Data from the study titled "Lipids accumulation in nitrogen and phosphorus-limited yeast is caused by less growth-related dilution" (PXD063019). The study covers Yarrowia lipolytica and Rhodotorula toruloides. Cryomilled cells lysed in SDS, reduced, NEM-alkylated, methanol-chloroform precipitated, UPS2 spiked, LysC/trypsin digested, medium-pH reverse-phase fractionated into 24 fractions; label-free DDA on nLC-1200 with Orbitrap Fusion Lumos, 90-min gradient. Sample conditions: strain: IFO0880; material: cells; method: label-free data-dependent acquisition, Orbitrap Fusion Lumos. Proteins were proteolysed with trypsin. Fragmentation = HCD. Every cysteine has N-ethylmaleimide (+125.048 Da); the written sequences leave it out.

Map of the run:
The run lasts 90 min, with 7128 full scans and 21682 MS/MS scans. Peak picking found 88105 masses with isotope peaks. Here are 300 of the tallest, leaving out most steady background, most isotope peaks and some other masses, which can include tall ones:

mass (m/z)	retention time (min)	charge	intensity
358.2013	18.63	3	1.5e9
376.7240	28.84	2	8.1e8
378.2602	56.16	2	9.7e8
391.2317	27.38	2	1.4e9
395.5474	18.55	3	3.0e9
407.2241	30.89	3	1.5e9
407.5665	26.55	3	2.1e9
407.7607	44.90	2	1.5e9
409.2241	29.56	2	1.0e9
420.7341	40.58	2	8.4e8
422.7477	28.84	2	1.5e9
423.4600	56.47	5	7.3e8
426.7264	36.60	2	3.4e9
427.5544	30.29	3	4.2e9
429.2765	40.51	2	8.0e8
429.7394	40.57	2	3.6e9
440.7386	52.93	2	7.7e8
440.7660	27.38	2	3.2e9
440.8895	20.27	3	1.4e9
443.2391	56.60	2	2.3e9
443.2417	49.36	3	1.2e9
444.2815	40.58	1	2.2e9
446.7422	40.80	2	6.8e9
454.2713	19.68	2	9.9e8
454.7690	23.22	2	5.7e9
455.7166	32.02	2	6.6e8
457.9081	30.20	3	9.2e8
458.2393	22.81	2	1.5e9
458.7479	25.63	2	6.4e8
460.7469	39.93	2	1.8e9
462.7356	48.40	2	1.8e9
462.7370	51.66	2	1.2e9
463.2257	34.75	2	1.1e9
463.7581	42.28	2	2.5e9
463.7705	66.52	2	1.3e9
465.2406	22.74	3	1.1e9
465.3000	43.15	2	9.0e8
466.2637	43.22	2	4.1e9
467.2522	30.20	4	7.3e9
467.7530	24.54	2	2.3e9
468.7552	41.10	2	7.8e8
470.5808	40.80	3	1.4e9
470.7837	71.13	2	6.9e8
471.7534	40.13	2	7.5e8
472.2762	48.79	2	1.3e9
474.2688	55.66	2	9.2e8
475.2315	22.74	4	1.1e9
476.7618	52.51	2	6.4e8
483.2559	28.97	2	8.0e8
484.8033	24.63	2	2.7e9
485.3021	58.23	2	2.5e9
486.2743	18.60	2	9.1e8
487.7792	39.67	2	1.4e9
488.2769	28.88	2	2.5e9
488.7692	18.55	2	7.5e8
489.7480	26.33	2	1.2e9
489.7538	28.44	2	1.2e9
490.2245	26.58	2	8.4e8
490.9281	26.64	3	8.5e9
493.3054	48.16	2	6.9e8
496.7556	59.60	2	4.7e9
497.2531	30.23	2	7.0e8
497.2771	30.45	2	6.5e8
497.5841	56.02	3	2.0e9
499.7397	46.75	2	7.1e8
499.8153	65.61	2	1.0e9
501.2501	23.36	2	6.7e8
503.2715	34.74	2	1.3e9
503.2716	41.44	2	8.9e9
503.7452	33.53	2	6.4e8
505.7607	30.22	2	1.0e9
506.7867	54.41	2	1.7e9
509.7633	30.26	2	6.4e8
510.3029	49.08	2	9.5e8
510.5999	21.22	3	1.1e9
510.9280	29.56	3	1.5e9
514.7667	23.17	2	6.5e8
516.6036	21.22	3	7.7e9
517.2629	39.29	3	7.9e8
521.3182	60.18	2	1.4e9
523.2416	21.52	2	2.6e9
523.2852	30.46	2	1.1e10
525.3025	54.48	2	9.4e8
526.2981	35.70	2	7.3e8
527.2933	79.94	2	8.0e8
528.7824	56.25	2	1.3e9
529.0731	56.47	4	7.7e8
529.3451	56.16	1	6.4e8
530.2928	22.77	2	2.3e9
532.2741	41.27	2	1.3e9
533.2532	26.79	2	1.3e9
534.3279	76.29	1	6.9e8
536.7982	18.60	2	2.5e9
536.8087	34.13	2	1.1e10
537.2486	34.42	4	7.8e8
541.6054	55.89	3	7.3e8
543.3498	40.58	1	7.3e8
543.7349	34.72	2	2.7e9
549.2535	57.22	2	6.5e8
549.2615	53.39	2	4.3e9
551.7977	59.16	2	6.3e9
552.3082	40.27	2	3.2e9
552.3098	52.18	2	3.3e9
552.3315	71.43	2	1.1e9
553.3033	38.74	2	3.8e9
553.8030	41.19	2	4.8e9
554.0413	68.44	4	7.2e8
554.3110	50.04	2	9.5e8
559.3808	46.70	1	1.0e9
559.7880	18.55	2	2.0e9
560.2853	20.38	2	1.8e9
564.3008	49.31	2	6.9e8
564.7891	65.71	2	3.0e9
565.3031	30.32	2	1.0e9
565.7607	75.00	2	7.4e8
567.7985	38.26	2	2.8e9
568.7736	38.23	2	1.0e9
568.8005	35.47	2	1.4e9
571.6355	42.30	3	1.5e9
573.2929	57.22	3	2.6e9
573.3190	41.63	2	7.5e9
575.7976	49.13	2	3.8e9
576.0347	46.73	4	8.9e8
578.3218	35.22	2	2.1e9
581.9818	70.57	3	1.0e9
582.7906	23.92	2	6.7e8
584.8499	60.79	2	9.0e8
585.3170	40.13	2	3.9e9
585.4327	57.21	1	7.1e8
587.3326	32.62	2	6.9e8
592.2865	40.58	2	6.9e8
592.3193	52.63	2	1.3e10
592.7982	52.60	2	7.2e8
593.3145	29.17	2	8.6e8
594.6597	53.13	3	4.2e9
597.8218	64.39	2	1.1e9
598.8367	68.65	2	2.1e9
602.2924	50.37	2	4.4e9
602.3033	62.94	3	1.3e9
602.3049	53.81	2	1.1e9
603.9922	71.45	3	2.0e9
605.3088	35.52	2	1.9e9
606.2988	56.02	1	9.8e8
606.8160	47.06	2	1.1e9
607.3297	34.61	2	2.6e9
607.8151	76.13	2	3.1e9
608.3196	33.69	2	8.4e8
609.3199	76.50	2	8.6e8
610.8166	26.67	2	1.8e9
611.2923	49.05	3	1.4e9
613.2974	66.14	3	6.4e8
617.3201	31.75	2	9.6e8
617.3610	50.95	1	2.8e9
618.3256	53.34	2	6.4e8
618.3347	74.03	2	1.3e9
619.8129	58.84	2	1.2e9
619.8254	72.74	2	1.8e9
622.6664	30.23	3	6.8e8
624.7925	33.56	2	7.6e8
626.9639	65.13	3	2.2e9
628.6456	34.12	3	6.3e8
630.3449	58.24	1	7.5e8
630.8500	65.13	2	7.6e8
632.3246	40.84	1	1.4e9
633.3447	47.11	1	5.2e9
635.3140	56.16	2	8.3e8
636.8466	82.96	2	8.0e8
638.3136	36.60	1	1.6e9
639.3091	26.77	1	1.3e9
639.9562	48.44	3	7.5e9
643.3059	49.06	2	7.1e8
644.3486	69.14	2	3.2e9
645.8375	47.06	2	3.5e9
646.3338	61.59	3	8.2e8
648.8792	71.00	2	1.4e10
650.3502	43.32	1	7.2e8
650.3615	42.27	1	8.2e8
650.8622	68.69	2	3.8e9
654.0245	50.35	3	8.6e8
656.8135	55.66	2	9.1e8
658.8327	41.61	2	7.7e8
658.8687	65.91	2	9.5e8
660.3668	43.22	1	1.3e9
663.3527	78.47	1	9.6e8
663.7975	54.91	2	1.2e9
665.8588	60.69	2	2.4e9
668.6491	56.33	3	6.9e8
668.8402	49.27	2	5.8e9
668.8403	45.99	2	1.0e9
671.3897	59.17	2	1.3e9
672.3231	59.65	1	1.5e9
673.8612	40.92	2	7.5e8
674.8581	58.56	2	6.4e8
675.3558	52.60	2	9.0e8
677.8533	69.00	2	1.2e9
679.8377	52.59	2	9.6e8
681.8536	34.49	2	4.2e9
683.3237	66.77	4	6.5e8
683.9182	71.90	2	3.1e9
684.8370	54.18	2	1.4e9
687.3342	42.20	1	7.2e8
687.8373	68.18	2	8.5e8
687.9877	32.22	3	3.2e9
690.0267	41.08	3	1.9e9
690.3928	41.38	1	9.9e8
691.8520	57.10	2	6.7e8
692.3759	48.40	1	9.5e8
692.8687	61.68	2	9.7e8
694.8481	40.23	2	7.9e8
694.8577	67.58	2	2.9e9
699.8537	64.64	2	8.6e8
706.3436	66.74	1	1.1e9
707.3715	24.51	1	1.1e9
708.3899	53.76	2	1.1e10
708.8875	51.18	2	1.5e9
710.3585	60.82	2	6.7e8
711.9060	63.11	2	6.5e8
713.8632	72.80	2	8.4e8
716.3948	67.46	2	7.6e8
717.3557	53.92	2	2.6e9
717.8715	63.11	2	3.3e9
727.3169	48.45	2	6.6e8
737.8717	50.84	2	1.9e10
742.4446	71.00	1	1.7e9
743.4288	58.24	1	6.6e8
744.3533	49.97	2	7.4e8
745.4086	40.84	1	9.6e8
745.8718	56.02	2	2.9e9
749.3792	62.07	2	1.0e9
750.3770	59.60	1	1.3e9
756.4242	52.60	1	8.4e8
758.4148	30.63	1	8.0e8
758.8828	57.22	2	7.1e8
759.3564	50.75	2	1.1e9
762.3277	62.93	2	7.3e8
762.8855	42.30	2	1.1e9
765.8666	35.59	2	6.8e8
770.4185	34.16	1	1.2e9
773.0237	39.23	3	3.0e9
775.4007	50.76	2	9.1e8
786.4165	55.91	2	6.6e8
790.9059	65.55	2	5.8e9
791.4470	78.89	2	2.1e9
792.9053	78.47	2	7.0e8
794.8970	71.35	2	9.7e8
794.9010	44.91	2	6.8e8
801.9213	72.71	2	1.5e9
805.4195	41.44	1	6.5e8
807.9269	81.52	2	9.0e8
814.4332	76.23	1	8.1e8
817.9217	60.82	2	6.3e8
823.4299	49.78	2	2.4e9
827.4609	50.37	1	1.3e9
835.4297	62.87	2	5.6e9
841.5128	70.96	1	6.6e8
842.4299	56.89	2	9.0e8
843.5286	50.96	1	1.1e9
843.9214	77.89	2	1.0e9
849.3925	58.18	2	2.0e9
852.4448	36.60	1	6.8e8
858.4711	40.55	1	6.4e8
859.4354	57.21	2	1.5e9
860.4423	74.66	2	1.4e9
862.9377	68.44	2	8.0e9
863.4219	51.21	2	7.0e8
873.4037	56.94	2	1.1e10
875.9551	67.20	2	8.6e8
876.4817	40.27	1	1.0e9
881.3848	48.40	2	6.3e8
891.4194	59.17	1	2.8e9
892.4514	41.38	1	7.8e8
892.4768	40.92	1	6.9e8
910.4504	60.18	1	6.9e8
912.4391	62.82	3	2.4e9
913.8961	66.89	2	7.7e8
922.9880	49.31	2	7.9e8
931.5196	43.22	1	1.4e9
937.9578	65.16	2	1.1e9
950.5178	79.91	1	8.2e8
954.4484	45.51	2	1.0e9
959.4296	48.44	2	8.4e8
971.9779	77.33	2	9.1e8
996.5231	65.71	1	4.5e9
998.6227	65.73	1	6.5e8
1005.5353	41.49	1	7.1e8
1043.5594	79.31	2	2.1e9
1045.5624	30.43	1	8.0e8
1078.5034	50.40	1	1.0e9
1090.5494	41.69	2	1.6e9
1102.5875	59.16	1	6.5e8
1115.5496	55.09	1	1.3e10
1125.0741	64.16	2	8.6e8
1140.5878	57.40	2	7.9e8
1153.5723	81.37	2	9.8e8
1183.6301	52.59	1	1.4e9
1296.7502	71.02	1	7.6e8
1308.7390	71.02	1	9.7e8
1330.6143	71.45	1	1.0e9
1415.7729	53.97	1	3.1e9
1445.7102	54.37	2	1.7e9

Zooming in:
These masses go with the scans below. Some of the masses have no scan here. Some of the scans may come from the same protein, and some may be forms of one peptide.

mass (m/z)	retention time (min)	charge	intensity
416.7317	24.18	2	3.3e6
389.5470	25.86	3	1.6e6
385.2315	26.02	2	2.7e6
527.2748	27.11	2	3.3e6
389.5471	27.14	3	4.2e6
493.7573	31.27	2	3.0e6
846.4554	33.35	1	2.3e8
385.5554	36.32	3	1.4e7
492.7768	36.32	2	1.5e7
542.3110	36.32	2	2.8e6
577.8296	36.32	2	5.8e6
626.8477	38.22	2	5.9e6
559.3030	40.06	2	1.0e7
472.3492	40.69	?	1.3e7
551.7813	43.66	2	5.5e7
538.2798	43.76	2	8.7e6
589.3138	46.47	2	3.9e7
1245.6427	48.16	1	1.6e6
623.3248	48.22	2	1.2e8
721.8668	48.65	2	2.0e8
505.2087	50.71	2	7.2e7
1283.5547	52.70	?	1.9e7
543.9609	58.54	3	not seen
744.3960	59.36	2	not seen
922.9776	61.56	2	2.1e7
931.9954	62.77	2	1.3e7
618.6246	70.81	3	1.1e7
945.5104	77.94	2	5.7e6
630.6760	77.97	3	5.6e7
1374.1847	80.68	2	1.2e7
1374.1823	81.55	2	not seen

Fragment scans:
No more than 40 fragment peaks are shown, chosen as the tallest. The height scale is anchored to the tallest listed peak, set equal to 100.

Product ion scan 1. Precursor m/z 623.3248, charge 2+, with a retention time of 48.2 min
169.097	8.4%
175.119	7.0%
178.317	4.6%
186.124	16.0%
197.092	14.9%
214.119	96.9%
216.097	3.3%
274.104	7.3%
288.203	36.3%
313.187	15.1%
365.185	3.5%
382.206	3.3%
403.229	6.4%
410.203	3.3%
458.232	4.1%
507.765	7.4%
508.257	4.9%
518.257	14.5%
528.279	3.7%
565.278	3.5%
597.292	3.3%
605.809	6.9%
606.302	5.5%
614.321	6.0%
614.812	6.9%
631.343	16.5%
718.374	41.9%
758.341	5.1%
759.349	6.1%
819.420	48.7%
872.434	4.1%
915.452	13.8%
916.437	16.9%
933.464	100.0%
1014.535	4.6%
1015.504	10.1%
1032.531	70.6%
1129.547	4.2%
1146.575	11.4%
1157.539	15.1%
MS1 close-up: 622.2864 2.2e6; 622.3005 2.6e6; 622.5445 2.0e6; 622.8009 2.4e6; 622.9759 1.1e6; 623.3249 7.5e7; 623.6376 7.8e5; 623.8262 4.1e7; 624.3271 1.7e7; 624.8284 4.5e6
Possible peptides:
1) VNVNTSIDDLR | 99%
Fragment annotation:
175.119 → y1
186.124 → a2
197.092 → b2-NH3
214.119 → b2
216.097 → internal-NT
288.203 → y2
313.187 → b3
403.229 → y3
410.203 → b4-NH3
458.232 → y8-H2O++
507.765 → y9-H2O++
508.257 → y9-NH3++
518.257 → y4
528.279 → b5
565.278 → y10-NH3++
614.321 → precursor-H2O++
614.812 → precursor-NH3++
631.343 → y5
718.374 → y6
819.420 → y7
915.452 → y8-H2O
916.437 → y8-NH3
933.464 → y8
1015.504 → y9-NH3
1032.531 → y9
1129.547 → y10-NH3
1146.575 → y10

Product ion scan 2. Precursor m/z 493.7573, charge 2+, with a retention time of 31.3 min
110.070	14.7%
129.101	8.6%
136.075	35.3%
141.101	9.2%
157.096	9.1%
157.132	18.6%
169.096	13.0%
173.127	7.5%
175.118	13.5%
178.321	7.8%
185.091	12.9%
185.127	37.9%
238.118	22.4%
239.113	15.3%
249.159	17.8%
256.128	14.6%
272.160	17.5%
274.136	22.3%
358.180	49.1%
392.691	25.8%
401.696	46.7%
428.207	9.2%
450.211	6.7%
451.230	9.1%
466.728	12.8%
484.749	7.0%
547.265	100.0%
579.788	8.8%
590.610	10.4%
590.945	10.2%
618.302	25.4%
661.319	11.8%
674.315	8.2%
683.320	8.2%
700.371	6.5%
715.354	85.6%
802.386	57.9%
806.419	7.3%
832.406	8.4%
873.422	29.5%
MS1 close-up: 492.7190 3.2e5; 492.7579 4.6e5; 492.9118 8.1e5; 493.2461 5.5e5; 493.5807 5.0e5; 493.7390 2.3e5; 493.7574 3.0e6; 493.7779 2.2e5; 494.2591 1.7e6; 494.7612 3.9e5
Possible peptides:
1) IASPAPSMGR | 99%
Fragment annotation:
141.101 → internal-PA-CO
157.096 → internal-SP-CO
157.132 → a2
169.096 → internal-PA
175.118 → y1
185.091 → internal-SP
185.127 → b2
238.118 → internal-ASP-H2O
256.128 → internal-ASP
272.160 → b3
274.136 → y5++
358.180 → y7++
392.691 → y8-H2O++
401.696 → y8++
428.207 → y9-H2O++
450.211 → y4
484.749 → precursor-H2O++
547.265 → y5
618.302 → y6
715.354 → y7
802.386 → y8
873.422 → y9

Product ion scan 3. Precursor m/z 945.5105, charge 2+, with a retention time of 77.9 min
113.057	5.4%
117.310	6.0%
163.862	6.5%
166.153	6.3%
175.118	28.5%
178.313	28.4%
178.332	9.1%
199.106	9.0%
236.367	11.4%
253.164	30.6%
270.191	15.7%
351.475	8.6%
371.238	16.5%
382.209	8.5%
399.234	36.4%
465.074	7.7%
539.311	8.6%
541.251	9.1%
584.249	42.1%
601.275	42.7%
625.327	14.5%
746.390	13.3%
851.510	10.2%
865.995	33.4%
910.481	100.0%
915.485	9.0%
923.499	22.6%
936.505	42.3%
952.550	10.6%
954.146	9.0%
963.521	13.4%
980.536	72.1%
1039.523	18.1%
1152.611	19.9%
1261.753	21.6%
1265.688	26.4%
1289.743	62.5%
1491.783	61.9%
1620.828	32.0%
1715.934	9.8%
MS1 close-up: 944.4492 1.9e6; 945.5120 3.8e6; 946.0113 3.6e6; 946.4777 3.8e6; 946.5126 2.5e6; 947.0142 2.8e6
Possible peptides:
1) IREPELLEPLVPTCR | 99%
Fragment annotation:
175.118 → y1
199.106 → internal-PT
253.164 → b2-NH3
270.191 → b2
371.238 → a3
382.209 → b3-NH3
399.234 → b3
584.249 → y4-NH3
601.275 → y4
625.327 → b5
746.390 → y12++
910.481 → y7
936.505 → precursor-H2O++
952.550 → a8
963.521 → b8-NH3
980.536 → b8
1039.523 → y8
1152.611 → y9
1261.753 → a11
1265.688 → y10
1289.743 → b11
1491.783 → y12
1620.828 → y13

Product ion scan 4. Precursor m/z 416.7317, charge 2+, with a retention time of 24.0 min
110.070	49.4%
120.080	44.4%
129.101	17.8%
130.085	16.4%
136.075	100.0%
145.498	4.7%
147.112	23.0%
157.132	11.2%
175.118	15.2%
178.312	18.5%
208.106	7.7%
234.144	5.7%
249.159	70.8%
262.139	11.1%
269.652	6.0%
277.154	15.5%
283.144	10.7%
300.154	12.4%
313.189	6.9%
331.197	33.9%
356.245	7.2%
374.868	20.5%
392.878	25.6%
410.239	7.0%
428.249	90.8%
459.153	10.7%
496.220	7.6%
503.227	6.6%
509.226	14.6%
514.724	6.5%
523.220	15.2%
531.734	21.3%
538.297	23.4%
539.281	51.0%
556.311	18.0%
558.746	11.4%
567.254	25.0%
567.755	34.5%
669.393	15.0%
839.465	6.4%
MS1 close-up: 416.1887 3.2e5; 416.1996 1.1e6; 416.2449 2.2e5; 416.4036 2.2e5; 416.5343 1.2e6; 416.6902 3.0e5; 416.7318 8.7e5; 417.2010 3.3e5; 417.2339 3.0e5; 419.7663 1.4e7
Possible peptides:
1) YLQPPSK | 98%
Fragment annotation:
129.101 → y1-H2O
130.085 → y1-NH3
136.075 → immonium Y
147.112 → y1
234.144 → y2
249.159 → a2
269.652 → y5-H2O++
277.154 → b2
313.189 → y3-H2O
331.197 → y3
410.239 → y4-H2O
428.249 → y4
538.297 → y5-H2O
539.281 → y5-NH3
556.311 → y5
669.393 → y6

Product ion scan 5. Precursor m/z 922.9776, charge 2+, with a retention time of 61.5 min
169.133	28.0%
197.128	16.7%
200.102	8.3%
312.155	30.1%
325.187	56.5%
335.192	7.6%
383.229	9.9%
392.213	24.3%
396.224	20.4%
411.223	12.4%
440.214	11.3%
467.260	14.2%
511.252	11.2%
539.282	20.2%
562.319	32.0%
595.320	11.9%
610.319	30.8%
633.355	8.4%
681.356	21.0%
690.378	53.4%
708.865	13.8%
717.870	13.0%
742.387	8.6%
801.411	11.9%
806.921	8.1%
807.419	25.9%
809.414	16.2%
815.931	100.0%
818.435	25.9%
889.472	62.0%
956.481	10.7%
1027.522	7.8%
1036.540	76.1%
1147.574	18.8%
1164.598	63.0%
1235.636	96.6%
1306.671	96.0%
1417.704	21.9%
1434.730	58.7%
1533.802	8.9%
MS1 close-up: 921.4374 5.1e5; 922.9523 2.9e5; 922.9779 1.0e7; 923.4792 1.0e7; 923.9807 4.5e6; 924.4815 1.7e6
Possible peptides:
1) VDPVQAAQFAQGAGLGSTK | 99%
Fragment annotation:
169.133 → internal-PV-CO
197.128 → internal-PV
200.102 → internal-QA
312.155 → b3
325.187 → internal-PVQ
335.192 → y3
383.229 → a4
392.213 → y4
396.224 → internal-PVQA
411.223 → b4
440.214 → internal-DPVQ
467.260 → internal-PVQAA
539.282 → b5
562.319 → y6
595.320 → internal-PVQAAQ
610.319 → b6
633.355 → y7
681.356 → b7
690.378 → y8
708.865 → y15-H2O++
717.870 → y15++
801.411 → y9-NH3
806.921 → y17-H2O++
807.419 → y17-NH3++
809.414 → b8
815.931 → y17++
818.435 → y9
889.472 → y10
956.481 → b9
1027.522 → b10
1036.540 → y11
1147.574 → y12-NH3
1164.598 → y12
1235.636 → y13
1306.671 → y14
1417.704 → y15-NH3
1434.730 → y15
1533.802 → y16

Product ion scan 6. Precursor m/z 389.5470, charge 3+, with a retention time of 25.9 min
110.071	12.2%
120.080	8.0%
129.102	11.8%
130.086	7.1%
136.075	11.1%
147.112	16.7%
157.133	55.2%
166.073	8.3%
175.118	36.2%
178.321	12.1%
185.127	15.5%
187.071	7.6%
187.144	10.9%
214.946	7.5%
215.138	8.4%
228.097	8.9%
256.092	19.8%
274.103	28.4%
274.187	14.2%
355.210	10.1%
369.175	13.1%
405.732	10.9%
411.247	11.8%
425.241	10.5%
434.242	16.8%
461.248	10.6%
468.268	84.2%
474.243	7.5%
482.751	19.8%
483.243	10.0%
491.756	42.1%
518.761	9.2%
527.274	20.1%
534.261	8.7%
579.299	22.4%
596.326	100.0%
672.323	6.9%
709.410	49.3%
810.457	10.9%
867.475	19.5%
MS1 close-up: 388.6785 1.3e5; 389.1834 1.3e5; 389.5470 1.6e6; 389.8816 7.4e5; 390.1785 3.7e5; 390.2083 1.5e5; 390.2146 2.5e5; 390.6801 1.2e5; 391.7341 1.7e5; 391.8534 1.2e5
Possible peptides:
1) LADGTLQGHVR | 99%
Fragment annotation:
110.071 → immonium H
157.133 → a2
175.118 → y1
185.127 → b2
187.071 → internal-AD
187.144 → internal-TL-CO
215.138 → internal-TL
256.092 → internal-DGT-H2O
274.103 → internal-DGT
274.187 → y2
355.210 → y6++
405.732 → y7++
411.247 → y3
425.241 → y8-H2O++
434.242 → y8++
468.268 → y4
482.751 → y9-H2O++
483.243 → y9-NH3++
491.756 → y9++
518.761 → y10-NH3++
527.274 → y10++
579.299 → y5-NH3
596.326 → y5
709.410 → y6
810.457 → y7
867.475 → y8

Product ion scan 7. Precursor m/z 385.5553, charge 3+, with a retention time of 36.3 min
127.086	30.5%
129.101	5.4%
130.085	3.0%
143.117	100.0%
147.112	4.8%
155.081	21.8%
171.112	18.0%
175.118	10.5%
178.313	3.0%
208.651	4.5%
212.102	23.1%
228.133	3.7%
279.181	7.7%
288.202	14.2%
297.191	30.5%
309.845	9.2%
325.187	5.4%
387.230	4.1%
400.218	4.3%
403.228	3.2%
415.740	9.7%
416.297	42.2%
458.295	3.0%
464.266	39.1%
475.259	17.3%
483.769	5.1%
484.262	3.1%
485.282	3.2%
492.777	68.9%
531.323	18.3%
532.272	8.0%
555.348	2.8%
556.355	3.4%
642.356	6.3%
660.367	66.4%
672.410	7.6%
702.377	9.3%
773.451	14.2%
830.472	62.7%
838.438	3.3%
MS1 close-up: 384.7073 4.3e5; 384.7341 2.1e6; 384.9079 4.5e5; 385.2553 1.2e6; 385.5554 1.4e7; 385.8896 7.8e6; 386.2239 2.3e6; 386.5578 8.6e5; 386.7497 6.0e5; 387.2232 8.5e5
Possible peptides:
1) AVGPGIEDLRK | 99%
Fragment annotation:
127.086 → internal-GP-CO
129.101 → y1-H2O
130.085 → y1-NH3
143.117 → a2
147.112 → y1
155.081 → internal-GP
171.112 → b2
208.651 → y3++
212.102 → internal-GPG
228.133 → b3
297.191 → a4
309.845 → y8+++
325.187 → b4
387.230 → y6++
415.740 → y7++
416.297 → y3
464.266 → y8++
483.769 → y9-H2O++
484.262 → y9-NH3++
492.777 → y9++
531.323 → y4
642.356 → y5-H2O
660.367 → y5
773.451 → y6
830.472 → y7

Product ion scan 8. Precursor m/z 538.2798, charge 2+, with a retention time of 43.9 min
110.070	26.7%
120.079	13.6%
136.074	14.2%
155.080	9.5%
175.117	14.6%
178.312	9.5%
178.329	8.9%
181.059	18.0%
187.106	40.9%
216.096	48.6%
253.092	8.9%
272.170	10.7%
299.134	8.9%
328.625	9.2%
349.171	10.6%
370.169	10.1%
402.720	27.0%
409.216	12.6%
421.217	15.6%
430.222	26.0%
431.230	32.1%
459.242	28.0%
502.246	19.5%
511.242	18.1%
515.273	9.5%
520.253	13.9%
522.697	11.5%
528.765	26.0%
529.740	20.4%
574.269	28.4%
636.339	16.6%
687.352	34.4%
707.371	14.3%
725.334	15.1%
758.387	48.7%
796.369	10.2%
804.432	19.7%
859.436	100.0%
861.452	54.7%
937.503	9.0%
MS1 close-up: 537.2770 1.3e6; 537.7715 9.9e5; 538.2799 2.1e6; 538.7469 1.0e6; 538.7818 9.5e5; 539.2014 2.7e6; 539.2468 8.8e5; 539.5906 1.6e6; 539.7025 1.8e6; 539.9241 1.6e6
Possible peptides:
1) DVGPANLYAR | 99%
Fragment annotation:
136.074 → immonium Y
175.117 → y1
187.106 → a2
402.720 → y7++
409.216 → y3
431.230 → y8++
636.339 → y5
707.371 → y6
804.432 → y7
861.452 → y8

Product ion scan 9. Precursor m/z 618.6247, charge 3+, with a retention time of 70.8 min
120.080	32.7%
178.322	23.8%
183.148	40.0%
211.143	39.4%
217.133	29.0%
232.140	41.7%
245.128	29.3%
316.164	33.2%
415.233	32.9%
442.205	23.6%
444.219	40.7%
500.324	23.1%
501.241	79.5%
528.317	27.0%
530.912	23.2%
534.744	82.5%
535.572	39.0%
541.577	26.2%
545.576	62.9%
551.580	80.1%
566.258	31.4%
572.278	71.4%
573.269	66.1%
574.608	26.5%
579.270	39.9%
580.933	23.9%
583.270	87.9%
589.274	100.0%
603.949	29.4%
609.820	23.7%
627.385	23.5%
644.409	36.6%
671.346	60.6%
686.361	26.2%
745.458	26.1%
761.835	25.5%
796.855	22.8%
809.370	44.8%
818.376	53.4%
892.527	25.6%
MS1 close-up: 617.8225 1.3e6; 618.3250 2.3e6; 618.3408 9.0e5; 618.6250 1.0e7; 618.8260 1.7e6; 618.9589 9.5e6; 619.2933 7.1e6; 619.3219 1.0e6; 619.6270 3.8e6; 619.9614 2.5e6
Possible peptides: no peptide assigned

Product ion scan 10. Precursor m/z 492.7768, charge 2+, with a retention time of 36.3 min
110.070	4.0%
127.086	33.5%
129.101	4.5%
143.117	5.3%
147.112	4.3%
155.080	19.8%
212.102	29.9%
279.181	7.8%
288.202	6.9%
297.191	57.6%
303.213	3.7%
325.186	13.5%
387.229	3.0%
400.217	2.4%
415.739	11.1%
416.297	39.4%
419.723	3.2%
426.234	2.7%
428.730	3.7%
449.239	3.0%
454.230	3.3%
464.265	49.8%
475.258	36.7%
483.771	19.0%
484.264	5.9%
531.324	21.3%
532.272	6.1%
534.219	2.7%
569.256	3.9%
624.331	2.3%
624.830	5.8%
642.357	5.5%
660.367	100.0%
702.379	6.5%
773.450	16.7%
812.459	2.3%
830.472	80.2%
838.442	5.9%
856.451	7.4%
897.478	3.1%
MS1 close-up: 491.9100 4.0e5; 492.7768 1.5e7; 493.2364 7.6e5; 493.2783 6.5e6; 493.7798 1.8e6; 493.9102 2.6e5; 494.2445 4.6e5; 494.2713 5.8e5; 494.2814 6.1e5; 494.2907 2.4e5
Relative to scan 7, the neutral mass is about 170.11 Da lighter. The two peak together, so the shorter may have broken off the longer in the ion source. The peaks in common include that scan's y3, y4, y5, y6, y6++, y7, y7++ and y8++. Moved by the same mass: scan 7's b4 to 155.080 (b2 here).
Possible peptides:
1) GPGIEDLRK | 99%
Fragment annotation:
127.086 → a2
129.101 → y1-H2O
147.112 → y1
155.080 → b2
212.102 → b3
297.191 → a4
303.213 → y2
325.186 → b4
387.229 → y6++
415.739 → y7++
416.297 → y3
419.723 → b8++
426.234 → a5
454.230 → b5
464.265 → y8++
483.771 → precursor-H2O++
484.264 → precursor-NH3++
531.324 → y4
569.256 → b6
642.357 → y5-H2O
660.367 → y5
773.450 → y6
812.459 → y7-H2O
830.472 → y7
838.442 → b8

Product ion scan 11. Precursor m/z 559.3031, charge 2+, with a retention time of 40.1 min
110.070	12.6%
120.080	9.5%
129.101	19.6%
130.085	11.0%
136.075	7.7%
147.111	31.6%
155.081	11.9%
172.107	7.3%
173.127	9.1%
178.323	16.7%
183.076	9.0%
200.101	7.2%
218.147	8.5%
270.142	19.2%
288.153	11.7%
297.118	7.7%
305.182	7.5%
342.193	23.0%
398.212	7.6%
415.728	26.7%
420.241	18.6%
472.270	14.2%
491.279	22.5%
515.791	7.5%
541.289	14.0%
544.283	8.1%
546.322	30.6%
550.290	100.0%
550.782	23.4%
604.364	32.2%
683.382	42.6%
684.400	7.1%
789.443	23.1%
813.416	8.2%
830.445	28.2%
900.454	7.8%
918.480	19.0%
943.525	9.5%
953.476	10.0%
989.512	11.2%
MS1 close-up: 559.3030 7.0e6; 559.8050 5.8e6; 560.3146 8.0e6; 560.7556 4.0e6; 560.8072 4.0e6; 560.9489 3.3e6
Possible peptides:
1) SSLFHGALSAK | 99%
Fragment annotation:
110.070 → immonium H
120.080 → immonium F
129.101 → y1-H2O
130.085 → y1-NH3
147.111 → y1
218.147 → y2
270.142 → b3-H2O
288.153 → b3
305.182 → y3
342.193 → y7++
398.212 → b8-H2O++
415.728 → y8++
472.270 → y9++
515.791 → y10++
546.322 → y6
550.290 → precursor-H2O++
550.782 → precursor-NH3++
683.382 → y7
813.416 → b8
830.445 → y8
900.454 → b9
943.525 → y9
953.476 → b10-H2O

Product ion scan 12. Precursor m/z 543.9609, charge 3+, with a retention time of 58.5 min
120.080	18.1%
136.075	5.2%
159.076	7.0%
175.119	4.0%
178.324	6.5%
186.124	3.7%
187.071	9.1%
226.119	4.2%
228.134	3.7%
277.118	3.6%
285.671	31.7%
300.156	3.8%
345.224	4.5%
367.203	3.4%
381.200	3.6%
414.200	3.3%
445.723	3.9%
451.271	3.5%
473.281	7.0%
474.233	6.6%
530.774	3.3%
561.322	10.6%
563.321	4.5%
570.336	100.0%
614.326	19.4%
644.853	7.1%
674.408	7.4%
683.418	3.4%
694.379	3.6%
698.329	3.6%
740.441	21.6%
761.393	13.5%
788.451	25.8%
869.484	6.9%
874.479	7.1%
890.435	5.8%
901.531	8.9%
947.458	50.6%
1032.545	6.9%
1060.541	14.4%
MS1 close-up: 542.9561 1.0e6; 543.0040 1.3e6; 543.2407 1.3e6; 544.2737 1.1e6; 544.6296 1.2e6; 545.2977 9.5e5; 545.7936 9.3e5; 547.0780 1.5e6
Possible peptides:
1) SRTPTAFEGLPQLGR | 99%
Fragment annotation:
120.080 → immonium F
159.076 → internal-EG-CO
175.119 → y1
187.071 → internal-EG
226.119 → internal-PQ
277.118 → internal-FE
285.671 → y5++
300.156 → internal-TPT
345.224 → y3
381.200 → b7++
445.723 → b8++
473.281 → y4
474.233 → b9++
530.774 → b10++
570.336 → y5
614.326 → b6
683.418 → y6
740.441 → y7
761.393 → b7
869.484 → y8
890.435 → b8
947.458 → b9
1032.545 → a10
1060.541 → b10

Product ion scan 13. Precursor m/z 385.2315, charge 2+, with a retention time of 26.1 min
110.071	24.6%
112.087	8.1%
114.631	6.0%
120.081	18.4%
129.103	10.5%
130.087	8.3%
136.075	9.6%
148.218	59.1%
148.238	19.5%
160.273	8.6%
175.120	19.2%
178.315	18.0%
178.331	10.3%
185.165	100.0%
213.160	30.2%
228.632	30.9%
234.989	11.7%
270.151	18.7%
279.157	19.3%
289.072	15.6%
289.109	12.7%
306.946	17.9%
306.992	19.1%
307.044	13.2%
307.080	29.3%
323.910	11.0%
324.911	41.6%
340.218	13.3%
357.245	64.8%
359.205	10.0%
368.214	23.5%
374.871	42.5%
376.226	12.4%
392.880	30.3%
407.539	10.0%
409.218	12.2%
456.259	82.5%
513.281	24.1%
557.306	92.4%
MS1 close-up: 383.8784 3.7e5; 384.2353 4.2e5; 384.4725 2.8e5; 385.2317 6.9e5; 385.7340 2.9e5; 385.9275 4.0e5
Possible peptides:
1) LVTPSPR | 35%
Fragment annotation:
112.087 → immonium R-NH3
175.120 → y1
185.165 → a2
213.160 → b2
228.632 → y4++
270.151 → y5-H2O++
279.157 → y5++
359.205 → y3
376.226 → precursor-H2O++
456.259 → y4
557.306 → y5

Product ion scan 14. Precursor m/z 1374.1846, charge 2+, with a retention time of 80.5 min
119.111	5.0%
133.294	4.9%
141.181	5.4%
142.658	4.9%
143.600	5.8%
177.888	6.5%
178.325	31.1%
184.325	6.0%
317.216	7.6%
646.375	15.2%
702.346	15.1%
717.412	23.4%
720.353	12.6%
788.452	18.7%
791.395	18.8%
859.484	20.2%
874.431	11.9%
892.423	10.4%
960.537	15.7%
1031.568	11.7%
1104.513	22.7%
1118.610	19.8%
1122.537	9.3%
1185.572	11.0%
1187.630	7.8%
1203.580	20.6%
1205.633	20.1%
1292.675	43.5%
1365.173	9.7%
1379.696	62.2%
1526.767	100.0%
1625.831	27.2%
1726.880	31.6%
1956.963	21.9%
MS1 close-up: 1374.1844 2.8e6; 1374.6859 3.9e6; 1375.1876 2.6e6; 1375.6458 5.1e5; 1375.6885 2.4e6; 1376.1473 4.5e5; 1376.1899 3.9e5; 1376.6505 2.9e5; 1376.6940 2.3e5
Possible peptides:
1) VLADGTYATETVFSSSSATAAASLEAVK | 99%
Fragment annotation:
317.216 → y3
646.375 → y6
702.346 → b7-H2O
717.412 → y7
720.353 → b7
788.452 → y8
791.395 → b8
859.484 → y9
874.431 → b9-H2O
960.537 → y10
1031.568 → y11
1104.513 → b11-H2O
1118.610 → y12
1122.537 → b11
1187.630 → y13-H2O
1203.580 → b12-H2O
1205.633 → y13
1292.675 → y14
1365.173 → precursor-H2O++
1379.696 → y15
1526.767 → y16
1625.831 → y17
1726.880 → y18
1956.963 → y20

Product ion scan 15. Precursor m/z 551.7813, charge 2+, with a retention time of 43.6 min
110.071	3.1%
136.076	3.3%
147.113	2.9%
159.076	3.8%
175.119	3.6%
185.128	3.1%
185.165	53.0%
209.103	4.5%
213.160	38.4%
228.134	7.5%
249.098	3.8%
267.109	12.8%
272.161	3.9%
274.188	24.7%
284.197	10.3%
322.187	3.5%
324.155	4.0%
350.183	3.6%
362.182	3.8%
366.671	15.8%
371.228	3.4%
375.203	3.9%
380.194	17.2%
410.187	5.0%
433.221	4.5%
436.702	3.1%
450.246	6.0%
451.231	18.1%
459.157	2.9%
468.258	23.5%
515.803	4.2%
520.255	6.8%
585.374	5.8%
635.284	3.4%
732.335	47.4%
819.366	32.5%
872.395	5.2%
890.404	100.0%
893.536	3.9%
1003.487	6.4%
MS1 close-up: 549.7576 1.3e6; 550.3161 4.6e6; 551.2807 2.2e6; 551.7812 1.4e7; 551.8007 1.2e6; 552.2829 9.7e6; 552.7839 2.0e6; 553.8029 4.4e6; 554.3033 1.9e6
Possible peptides:
1) VLASPDMDVR | 99%
Fragment annotation:
159.076 → internal-AS
175.119 → y1
185.128 → internal-LA
185.165 → a2
213.160 → b2
272.161 → internal-LAS
274.188 → y2
284.197 → b3
366.671 → y6++
371.228 → b4
410.187 → y7++
436.702 → y8-H2O++
459.157 → internal-PDMD
520.255 → y4
635.284 → y5
732.335 → y6
819.366 → y7
872.395 → y8-H2O
890.404 → y8
1003.487 → y9

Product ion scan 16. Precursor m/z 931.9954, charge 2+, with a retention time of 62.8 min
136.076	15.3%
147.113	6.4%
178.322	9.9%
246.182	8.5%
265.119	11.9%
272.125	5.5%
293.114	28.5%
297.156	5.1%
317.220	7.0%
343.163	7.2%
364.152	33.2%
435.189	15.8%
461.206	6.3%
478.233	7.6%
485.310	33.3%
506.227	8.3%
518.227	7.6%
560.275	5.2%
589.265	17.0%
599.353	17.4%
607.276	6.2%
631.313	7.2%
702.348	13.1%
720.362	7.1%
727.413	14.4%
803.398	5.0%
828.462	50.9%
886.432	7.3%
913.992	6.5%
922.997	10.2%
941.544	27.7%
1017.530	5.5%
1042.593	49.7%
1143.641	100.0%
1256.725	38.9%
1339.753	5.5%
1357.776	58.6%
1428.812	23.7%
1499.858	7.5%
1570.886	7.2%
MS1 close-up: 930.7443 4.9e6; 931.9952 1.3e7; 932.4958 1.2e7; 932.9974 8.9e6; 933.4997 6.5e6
Possible peptides:
1) YEAAATLTTLTQNPAAVK | 99%
Fragment annotation:
136.076 → immonium Y
147.113 → y1
246.182 → y2
265.119 → a2
272.125 → internal-EAA
293.114 → b2
317.220 → y3
343.163 → internal-EAAA
364.152 → b3
435.189 → b4
478.233 → a5
485.310 → y5
506.227 → b5
589.265 → b6-H2O
599.353 → y6
607.276 → b6
702.348 → b7-H2O
720.362 → b7
727.413 → y7
803.398 → b8-H2O
828.462 → y8
922.997 → precursor-H2O++
941.544 → y9
1017.530 → b10-H2O
1042.593 → y10
1143.641 → y11
1256.725 → y12
1339.753 → y13-H2O
1357.776 → y13
1428.812 → y14
1499.858 → y15
1570.886 → y16

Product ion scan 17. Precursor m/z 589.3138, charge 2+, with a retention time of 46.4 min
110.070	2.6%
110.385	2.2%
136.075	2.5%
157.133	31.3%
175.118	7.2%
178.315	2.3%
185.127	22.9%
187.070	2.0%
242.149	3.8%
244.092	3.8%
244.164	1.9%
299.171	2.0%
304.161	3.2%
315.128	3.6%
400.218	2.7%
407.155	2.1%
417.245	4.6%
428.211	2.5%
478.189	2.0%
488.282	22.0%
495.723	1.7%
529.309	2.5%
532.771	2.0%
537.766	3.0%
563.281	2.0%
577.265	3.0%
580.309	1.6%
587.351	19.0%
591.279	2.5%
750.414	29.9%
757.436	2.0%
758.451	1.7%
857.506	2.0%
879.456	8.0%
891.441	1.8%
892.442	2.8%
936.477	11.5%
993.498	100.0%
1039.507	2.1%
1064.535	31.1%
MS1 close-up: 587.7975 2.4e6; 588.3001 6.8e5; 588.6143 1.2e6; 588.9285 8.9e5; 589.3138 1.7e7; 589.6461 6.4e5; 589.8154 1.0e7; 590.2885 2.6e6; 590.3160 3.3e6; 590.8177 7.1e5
Possible peptides:
1) LAGGEYVALER | 99%
Fragment annotation:
136.075 → immonium Y
157.133 → a2
175.118 → y1
185.127 → b2
187.070 → internal-GE
242.149 → b3
244.092 → internal-GGE
299.171 → b4
304.161 → y2
315.128 → internal-AGGE
400.218 → y3-NH3
407.155 → internal-GGEY
417.245 → y3
428.211 → b5
488.282 → y4
532.771 → y10++
563.281 → a6
580.309 → precursor-H2O++
587.351 → y5
591.279 → b6
750.414 → y6
879.456 → y7
936.477 → y8
993.498 → y9
1064.535 → y10

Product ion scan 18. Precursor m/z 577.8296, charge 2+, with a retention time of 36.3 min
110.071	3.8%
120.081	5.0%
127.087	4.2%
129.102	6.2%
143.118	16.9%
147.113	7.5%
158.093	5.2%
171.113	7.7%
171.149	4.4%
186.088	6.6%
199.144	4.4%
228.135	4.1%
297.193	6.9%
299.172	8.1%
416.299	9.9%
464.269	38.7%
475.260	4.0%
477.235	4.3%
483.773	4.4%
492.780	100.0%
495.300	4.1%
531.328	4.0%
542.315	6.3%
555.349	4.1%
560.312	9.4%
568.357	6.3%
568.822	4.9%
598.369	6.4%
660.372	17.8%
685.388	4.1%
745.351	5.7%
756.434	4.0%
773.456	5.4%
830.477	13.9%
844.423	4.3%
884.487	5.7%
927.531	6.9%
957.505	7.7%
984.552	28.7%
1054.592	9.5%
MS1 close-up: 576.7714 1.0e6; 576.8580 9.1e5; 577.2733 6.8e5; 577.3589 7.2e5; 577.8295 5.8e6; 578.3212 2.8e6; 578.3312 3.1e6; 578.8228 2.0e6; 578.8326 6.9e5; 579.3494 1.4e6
Same neutral mass as scan 7, in a different charge state and at about the same time. The peaks in common include that scan's y1, y3, y4, y5, y6, y7, y8++ and y9++.
Possible peptides:
1) AVGPGIEDLRK | 99%
Fragment annotation:
129.102 → y1-H2O
143.118 → a2
147.113 → y1
171.113 → b2
228.135 → b3
416.299 → y3
464.269 → y8++
483.773 → y9-H2O++
492.780 → y9++
495.300 → b6
531.328 → y4
542.315 → y10++
568.822 → precursor-H2O++
660.372 → y5
756.434 → y6-NH3
773.456 → y6
830.477 → y7
927.531 → y8
984.552 → y9

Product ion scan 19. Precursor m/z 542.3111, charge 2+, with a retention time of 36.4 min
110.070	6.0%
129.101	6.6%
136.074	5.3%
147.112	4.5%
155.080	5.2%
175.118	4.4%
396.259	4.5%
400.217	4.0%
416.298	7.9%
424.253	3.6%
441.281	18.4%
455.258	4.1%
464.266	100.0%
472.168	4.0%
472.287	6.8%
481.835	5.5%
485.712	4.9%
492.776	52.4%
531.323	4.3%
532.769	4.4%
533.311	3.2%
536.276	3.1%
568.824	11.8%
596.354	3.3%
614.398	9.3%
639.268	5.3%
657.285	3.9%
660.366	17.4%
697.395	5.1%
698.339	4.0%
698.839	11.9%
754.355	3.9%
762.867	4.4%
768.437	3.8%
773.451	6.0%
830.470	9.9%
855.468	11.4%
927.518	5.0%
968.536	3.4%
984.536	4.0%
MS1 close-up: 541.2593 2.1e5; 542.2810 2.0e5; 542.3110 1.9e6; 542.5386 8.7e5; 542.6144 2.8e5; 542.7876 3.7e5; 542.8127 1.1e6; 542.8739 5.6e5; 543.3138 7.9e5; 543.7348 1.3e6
Compared with scan 7, the neutral mass is about 71.04 Da lighter. The two peak together, so the shorter may have broken off the longer in the ion source. Recurring here: that scan's y1, y3, y4, y5, y6, y7, y8++ and y9++.
Possible peptides:
1) VGPGIEDLRK | 99%
Fragment annotation:
129.101 → a2
147.112 → y1
155.080 → internal-GP
396.259 → a5
416.298 → y3
424.253 → b5
455.258 → y8-H2O++
464.266 → y8++
492.776 → y9++
531.323 → y4
533.311 → precursor-H2O++
660.366 → y5
773.451 → y6
830.470 → y7
927.518 → y8
984.536 → y9

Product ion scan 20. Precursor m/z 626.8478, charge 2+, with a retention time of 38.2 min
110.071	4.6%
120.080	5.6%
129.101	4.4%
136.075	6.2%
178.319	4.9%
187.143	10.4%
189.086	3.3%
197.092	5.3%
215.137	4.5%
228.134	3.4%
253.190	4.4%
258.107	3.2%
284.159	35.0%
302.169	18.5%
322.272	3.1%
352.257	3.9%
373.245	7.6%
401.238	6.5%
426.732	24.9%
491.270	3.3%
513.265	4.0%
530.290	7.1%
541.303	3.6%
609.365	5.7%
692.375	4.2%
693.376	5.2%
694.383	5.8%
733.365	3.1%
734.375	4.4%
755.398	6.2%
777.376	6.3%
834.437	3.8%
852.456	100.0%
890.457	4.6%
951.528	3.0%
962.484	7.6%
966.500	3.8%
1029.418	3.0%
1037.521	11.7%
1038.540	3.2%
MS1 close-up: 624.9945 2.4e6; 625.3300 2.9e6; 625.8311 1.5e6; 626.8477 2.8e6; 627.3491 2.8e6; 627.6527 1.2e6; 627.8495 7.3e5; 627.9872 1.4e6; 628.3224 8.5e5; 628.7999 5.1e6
Possible peptides:
1) TSLVPPQPQASK | 90%
Fragment annotation:
129.101 → y1-H2O
189.086 → b2
284.159 → b3-H2O
302.169 → b3
373.245 → a4
401.238 → b4
426.732 → y8++
513.265 → y5-NH3
530.290 → y5
755.398 → y7
834.437 → y8-H2O
852.456 → y8
951.528 → y9

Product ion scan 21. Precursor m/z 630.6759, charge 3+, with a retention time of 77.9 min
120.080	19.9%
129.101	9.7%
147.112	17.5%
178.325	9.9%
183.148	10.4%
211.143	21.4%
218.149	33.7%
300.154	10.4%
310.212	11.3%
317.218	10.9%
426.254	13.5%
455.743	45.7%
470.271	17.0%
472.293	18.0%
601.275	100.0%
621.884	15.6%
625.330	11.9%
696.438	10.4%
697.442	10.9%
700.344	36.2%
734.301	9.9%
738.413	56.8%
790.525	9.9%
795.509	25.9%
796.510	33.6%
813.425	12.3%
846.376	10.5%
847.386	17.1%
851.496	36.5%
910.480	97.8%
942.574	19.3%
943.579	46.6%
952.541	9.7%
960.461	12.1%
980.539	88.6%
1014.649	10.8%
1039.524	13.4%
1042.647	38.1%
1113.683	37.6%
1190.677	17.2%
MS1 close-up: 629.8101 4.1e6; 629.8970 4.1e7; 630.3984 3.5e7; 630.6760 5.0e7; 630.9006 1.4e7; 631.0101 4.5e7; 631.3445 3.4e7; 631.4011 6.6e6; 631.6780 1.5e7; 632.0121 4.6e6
Same neutral mass as scan 3, in a different charge state and at about the same time. Shared peaks include scan 3's b5, b8, y4, y7 and y8.
Possible peptides:
1) IREPELLEPLVPTCR | 99%
Fragment annotation:
183.148 → internal-PL-CO
211.143 → internal-PL
310.212 → internal-PLV
426.254 → b7++
455.743 → y7++
601.275 → y4
625.330 → b5
700.344 → y5
738.413 → b6
813.425 → y6
851.496 → b7
910.480 → y7
952.541 → a8
980.539 → b8
1039.524 → y8
1190.677 → b10

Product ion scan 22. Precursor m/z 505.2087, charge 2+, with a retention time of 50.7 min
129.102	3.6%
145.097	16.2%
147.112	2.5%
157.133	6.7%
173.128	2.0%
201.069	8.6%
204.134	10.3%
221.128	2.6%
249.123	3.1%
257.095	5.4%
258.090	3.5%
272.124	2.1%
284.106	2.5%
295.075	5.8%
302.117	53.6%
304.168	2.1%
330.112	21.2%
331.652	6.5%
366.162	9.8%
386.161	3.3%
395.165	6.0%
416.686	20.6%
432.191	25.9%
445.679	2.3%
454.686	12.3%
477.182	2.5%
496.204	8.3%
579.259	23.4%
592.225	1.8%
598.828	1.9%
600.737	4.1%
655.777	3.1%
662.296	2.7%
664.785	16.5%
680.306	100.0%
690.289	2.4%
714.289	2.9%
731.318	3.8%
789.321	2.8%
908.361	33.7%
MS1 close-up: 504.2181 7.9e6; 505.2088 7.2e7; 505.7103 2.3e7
Possible peptides:
1) TCTFCGK | 99%
Fragment annotation:
129.102 → y1-H2O
147.112 → y1
204.134 → y2
221.128 → internal-TF-CO
249.123 → internal-TF
302.117 → a2
330.112 → b2
331.652 → y5-H2O++
432.191 → y3
445.679 → y6-H2O++
454.686 → y6++
477.182 → internal-CTF
496.204 → precursor-H2O++
579.259 → y4
662.296 → y5-H2O
680.306 → y5
908.361 → y6

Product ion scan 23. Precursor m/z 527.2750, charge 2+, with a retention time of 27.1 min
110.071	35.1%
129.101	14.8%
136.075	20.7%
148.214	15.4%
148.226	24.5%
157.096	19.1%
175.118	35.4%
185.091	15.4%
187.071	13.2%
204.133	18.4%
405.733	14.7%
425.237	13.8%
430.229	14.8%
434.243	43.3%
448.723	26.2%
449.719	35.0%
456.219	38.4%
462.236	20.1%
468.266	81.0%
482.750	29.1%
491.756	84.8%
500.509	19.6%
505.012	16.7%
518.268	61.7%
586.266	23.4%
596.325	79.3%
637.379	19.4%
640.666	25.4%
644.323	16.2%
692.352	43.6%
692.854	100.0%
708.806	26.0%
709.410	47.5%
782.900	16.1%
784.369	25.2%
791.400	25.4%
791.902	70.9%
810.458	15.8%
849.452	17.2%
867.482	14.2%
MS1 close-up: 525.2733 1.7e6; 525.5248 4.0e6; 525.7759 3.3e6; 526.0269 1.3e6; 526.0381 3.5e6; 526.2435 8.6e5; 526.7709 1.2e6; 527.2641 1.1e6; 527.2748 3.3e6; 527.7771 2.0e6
Against scan 6, this peptide measures about 113.08 Da lighter. The peaks in common include scan 6's y4, y5, y6, y7, y7++, y8, y8++ and y9++.
Possible peptides:
1) ADGTLQGHVR | 99%
Fragment annotation:
110.071 → immonium H
175.118 → y1
187.071 → b2
405.733 → y7++
425.237 → y8-H2O++
434.243 → y8++
468.266 → y4
482.750 → y9-H2O++
491.756 → y9++
518.268 → precursor-H2O++
596.325 → y5
709.410 → y6
810.458 → y7
867.482 → y8

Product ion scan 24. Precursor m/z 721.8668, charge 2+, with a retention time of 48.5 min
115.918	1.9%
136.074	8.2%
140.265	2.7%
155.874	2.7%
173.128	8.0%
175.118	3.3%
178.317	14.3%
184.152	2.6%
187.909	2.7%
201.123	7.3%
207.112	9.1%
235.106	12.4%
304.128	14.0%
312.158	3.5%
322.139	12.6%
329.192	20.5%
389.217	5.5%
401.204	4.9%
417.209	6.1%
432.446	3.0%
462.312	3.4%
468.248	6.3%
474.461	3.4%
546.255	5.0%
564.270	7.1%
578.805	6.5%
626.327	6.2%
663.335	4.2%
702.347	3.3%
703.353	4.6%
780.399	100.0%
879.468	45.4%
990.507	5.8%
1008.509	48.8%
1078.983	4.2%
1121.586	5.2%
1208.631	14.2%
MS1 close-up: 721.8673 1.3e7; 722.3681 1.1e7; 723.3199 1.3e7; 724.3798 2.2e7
Possible peptides:
1) YASIEVGPPAEPGR | 99%
Fragment annotation:
136.074 → immonium Y
173.128 → internal-SI-CO
175.118 → y1
201.123 → internal-SI
207.112 → a2
235.106 → b2
304.128 → b3-H2O
322.139 → b3
329.192 → y3
401.204 → internal-ASIE
417.209 → b4-H2O
546.255 → b5-H2O
564.270 → b5
626.327 → y6
663.335 → b6
702.347 → b7-H2O
780.399 → y8
879.468 → y9
990.507 → y10-H2O
1008.509 → y10
1121.586 → y11
1208.631 → y12

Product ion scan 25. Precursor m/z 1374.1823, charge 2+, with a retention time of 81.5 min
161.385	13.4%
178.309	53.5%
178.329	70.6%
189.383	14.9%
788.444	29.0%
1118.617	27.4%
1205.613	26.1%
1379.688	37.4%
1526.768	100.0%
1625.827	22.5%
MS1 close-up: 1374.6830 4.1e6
Same precursor as scan 14. Recurring here: that scan's y8, y12, y13, y15, y16 and y17.
Possible peptides:
1) VLADGTYATETVFSSSSATAAASLEAVK | 60%
Fragment annotation:
788.444 → y8
1118.617 → y12
1205.613 → y13
1379.688 → y15
1526.768 → y16
1625.827 → y17

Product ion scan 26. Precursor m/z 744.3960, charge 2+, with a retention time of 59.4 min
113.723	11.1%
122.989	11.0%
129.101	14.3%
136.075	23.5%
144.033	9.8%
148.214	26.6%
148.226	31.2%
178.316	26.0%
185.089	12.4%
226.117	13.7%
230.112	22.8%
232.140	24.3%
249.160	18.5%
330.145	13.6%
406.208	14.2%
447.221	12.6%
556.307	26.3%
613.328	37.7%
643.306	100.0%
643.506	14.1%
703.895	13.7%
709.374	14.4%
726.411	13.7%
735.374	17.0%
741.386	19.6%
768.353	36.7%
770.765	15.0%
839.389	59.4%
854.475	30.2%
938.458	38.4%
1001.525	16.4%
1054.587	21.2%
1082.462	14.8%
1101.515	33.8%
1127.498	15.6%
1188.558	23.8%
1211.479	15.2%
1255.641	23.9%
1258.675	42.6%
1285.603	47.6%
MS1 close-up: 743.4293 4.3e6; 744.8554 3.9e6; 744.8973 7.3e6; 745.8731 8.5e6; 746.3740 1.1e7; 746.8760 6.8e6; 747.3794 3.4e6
Possible peptides:
1) TQGFSLIQGPPGTGK | 90%
Fragment annotation:
129.101 → y1-H2O
230.112 → b2
556.307 → y6
613.328 → y7
741.386 → y8
854.475 → y9
1054.587 → y11
1258.675 → y13

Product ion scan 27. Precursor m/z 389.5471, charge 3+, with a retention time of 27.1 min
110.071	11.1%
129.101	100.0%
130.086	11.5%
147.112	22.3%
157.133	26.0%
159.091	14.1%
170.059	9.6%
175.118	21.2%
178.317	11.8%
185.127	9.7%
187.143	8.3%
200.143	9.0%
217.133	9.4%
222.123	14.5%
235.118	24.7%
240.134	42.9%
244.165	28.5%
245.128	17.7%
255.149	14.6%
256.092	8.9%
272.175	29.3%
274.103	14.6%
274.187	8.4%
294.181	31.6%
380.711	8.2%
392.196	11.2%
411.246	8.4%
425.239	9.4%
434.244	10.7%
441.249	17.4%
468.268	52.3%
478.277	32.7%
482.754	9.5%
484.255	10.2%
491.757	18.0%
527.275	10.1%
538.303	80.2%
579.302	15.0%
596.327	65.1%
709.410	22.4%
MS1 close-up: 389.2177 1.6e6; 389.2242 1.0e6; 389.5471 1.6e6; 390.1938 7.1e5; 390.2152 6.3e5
The same precursor as scan 6. Recurring here: that scan's y2, y3, y4, y5, y6, y8++, y9++ and y10++.
Possible peptides:
1) LADGTLQGHVR | 99%
Fragment annotation:
110.071 → immonium H
157.133 → a2
175.118 → y1
185.127 → b2
256.092 → internal-DGT-H2O
274.103 → internal-DGT
274.187 → y2
411.246 → y3
425.239 → y8-H2O++
434.244 → y8++
468.268 → y4
482.754 → y9-H2O++
491.757 → y9++
527.275 → y10++
579.302 → y5-NH3
596.327 → y5
709.410 → y6

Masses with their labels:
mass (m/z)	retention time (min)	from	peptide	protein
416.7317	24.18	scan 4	YLQPPSK	RHTO0S11e02806g1_1 (A0A061B6U2)
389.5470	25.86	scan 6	LADGTLQGHVR	Coatomer subunit beta (A0A0K3CQN5)
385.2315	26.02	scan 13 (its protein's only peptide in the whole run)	LVTPSPR (only a guess)	GDP-fucose protein O-fucosyltransferase family protein (A0A2S9ZXW1), if the peptide is right (rests on one peptide)
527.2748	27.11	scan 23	ADGTLQGHVR	Coatomer subunit beta (A0A0K3CQN5)
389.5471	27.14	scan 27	LADGTLQGHVR	Coatomer subunit beta (A0A0K3CQN5)
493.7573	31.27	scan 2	IASPAPSMGR	Proteophosphoglycan ppg4 (A0A0K3CAE1)
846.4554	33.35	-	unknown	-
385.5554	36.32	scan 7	AVGPGIEDLRK	Histone-lysine N-methyltransferase, H3 lysine-79 specific (A0A0K3CBZ1)
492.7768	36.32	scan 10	GPGIEDLRK	Histone-lysine N-methyltransferase, H3 lysine-79 specific (A0A0K3CBZ1)
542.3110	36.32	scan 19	VGPGIEDLRK	Histone-lysine N-methyltransferase, H3 lysine-79 specific (A0A0K3CBZ1)
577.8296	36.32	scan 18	AVGPGIEDLRK	Histone-lysine N-methyltransferase, H3 lysine-79 specific (A0A0K3CBZ1)
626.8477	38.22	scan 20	TSLVPPQPQASK	BY PROTMAP: gi|472585646|gb|EMS23197.1| tRNA-splicing endonuclease [Rhodosporidium toruloides NP11] gi|647400666|emb|CDR46333.1| RHTO0S12e03224g1_1 [Rhodosporidium toruloides] (A0A0K3CQG7)
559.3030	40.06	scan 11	SSLFHGALSAK	BY PROTMAP: gi|472581860|gb|EMS19575.1| long-chain acyl-CoA synthetase [Rhodosporidium toruloides NP11] gi|647402599|emb|CDR48832.1| RHTO0S20e02344g1_1 [Rhodosporidium toruloides] (A0A0K3CPQ0)
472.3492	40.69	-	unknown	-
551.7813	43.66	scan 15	VLASPDMDVR	Coatomer subunit beta (A0A0K3CQN5)
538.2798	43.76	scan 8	DVGPANLYAR	RHTO0S11e02806g1_1 (A0A061B6U2)
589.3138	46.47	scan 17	LAGGEYVALER	BY PROTMAP: gi|472581860|gb|EMS19575.1| long-chain acyl-CoA synthetase [Rhodosporidium toruloides NP11] gi|647402599|emb|CDR48832.1| RHTO0S20e02344g1_1 [Rhodosporidium toruloides] (A0A0K3CPQ0)
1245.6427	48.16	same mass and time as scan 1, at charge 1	VNVNTSIDDLR	Coatomer subunit beta (A0A0K3CQN5)
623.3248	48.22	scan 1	VNVNTSIDDLR	Coatomer subunit beta (A0A0K3CQN5)
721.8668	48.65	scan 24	YASIEVGPPAEPGR	BY PROTMAP: gi|472581860|gb|EMS19575.1| long-chain acyl-CoA synthetase [Rhodosporidium toruloides NP11] gi|647402599|emb|CDR48832.1| RHTO0S20e02344g1_1 [Rhodosporidium toruloides] (A0A0K3CPQ0)
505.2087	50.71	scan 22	TCTFCGK	60S ribosomal protein L37a (A0A061BBT3)
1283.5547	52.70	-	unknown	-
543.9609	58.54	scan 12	SRTPTAFEGLPQLGR	Proteophosphoglycan ppg4 (A0A0K3CAE1)
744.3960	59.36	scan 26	TQGFSLIQGPPGTGK	BY PROTMAP: gi|472585646|gb|EMS23197.1| tRNA-splicing endonuclease [Rhodosporidium toruloides NP11] gi|647400666|emb|CDR46333.1| RHTO0S12e03224g1_1 [Rhodosporidium toruloides] (A0A0K3CQG7)
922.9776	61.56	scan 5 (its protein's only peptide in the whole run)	VDPVQAAQFAQGAGLGSTK	BY PROTMAP: gi|647397343|emb|CDR40319.1| RHTO0S05e01420g1_1 [Rhodosporidium toruloides] (A0A0K3CGH5) (rests on one peptide)
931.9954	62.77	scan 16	YEAAATLTTLTQNPAAVK	Coatomer subunit beta (A0A0K3CQN5)
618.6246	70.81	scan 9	unknown	-
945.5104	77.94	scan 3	IREPELLEPLVPTCR	Coatomer subunit beta (A0A0K3CQN5)
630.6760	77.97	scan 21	IREPELLEPLVPTCR	Coatomer subunit beta (A0A0K3CQN5)
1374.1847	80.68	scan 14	VLADGTYATETVFSSSSATAAASLEAVK	Coatomer subunit beta (A0A0K3CQN5)
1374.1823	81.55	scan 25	VLADGTYATETVFSSSSATAAASLEAVK (uncertain)	Coatomer subunit beta (A0A0K3CQN5), if the peptide is right

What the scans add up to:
- Scans 1, 3, 6, 14, 15, 16, 21, 23 and 27: 7 peptides of Coatomer subunit beta (FGENESH: predicted gene_17.7, A0A0K3CQN5). These scans cover residues 131-145, 268-285, 332-341, 531-558, 882-892 and 943-953 of its 977 residues. Scan 25 may belong here too.
- Scans 2 and 12: 2 peptides of Proteophosphoglycan ppg4 (FGENESH: predicted gene_3.135, A0A0K3CAE1). These scans cover residues 459-483 of its 505 residues.
- Scans 4 and 8: 2 peptides of RHTO0S11e02806g1_1 (RHTO0S_11e02806g, A0A061B6U2). These scans cover residues 221-230 and 246-252 of its 365 residues.
- Scans 7, 10, 18 and 19: 3 peptides of Histone-lysine N-methyltransferase, H3 lysine-79 specific (FGENESH: predicted gene_6.47, A0A0K3CBZ1). These scans cover residues 486-496 of its 732 residues.
- Scans 11, 17 and 24: 3 peptides of BY PROTMAP: gi|472581860|gb|EMS19575.1| long-chain acyl-CoA synthetase [Rhodosporidium toruloides NP11] gi|647402599|emb|CDR48832.1| RHTO0S20e02344g1_1 [Rhodosporidium toruloides] (FGENESH: predicted gene_15.100, A0A0K3CPQ0). These scans cover residues 5-18, 370-380 and 555-565 of its 696 residues.
- Scans 20 and 26: 2 peptides of BY PROTMAP: gi|472585646|gb|EMS23197.1| tRNA-splicing endonuclease [Rhodosporidium toruloides NP11] gi|647400666|emb|CDR46333.1| RHTO0S12e03224g1_1 [Rhodosporidium toruloides] (FGENESH: predicted gene_14.131, A0A0K3CQG7). These scans cover residues 1056-1067 and 1414-1428 of its 2046 residues.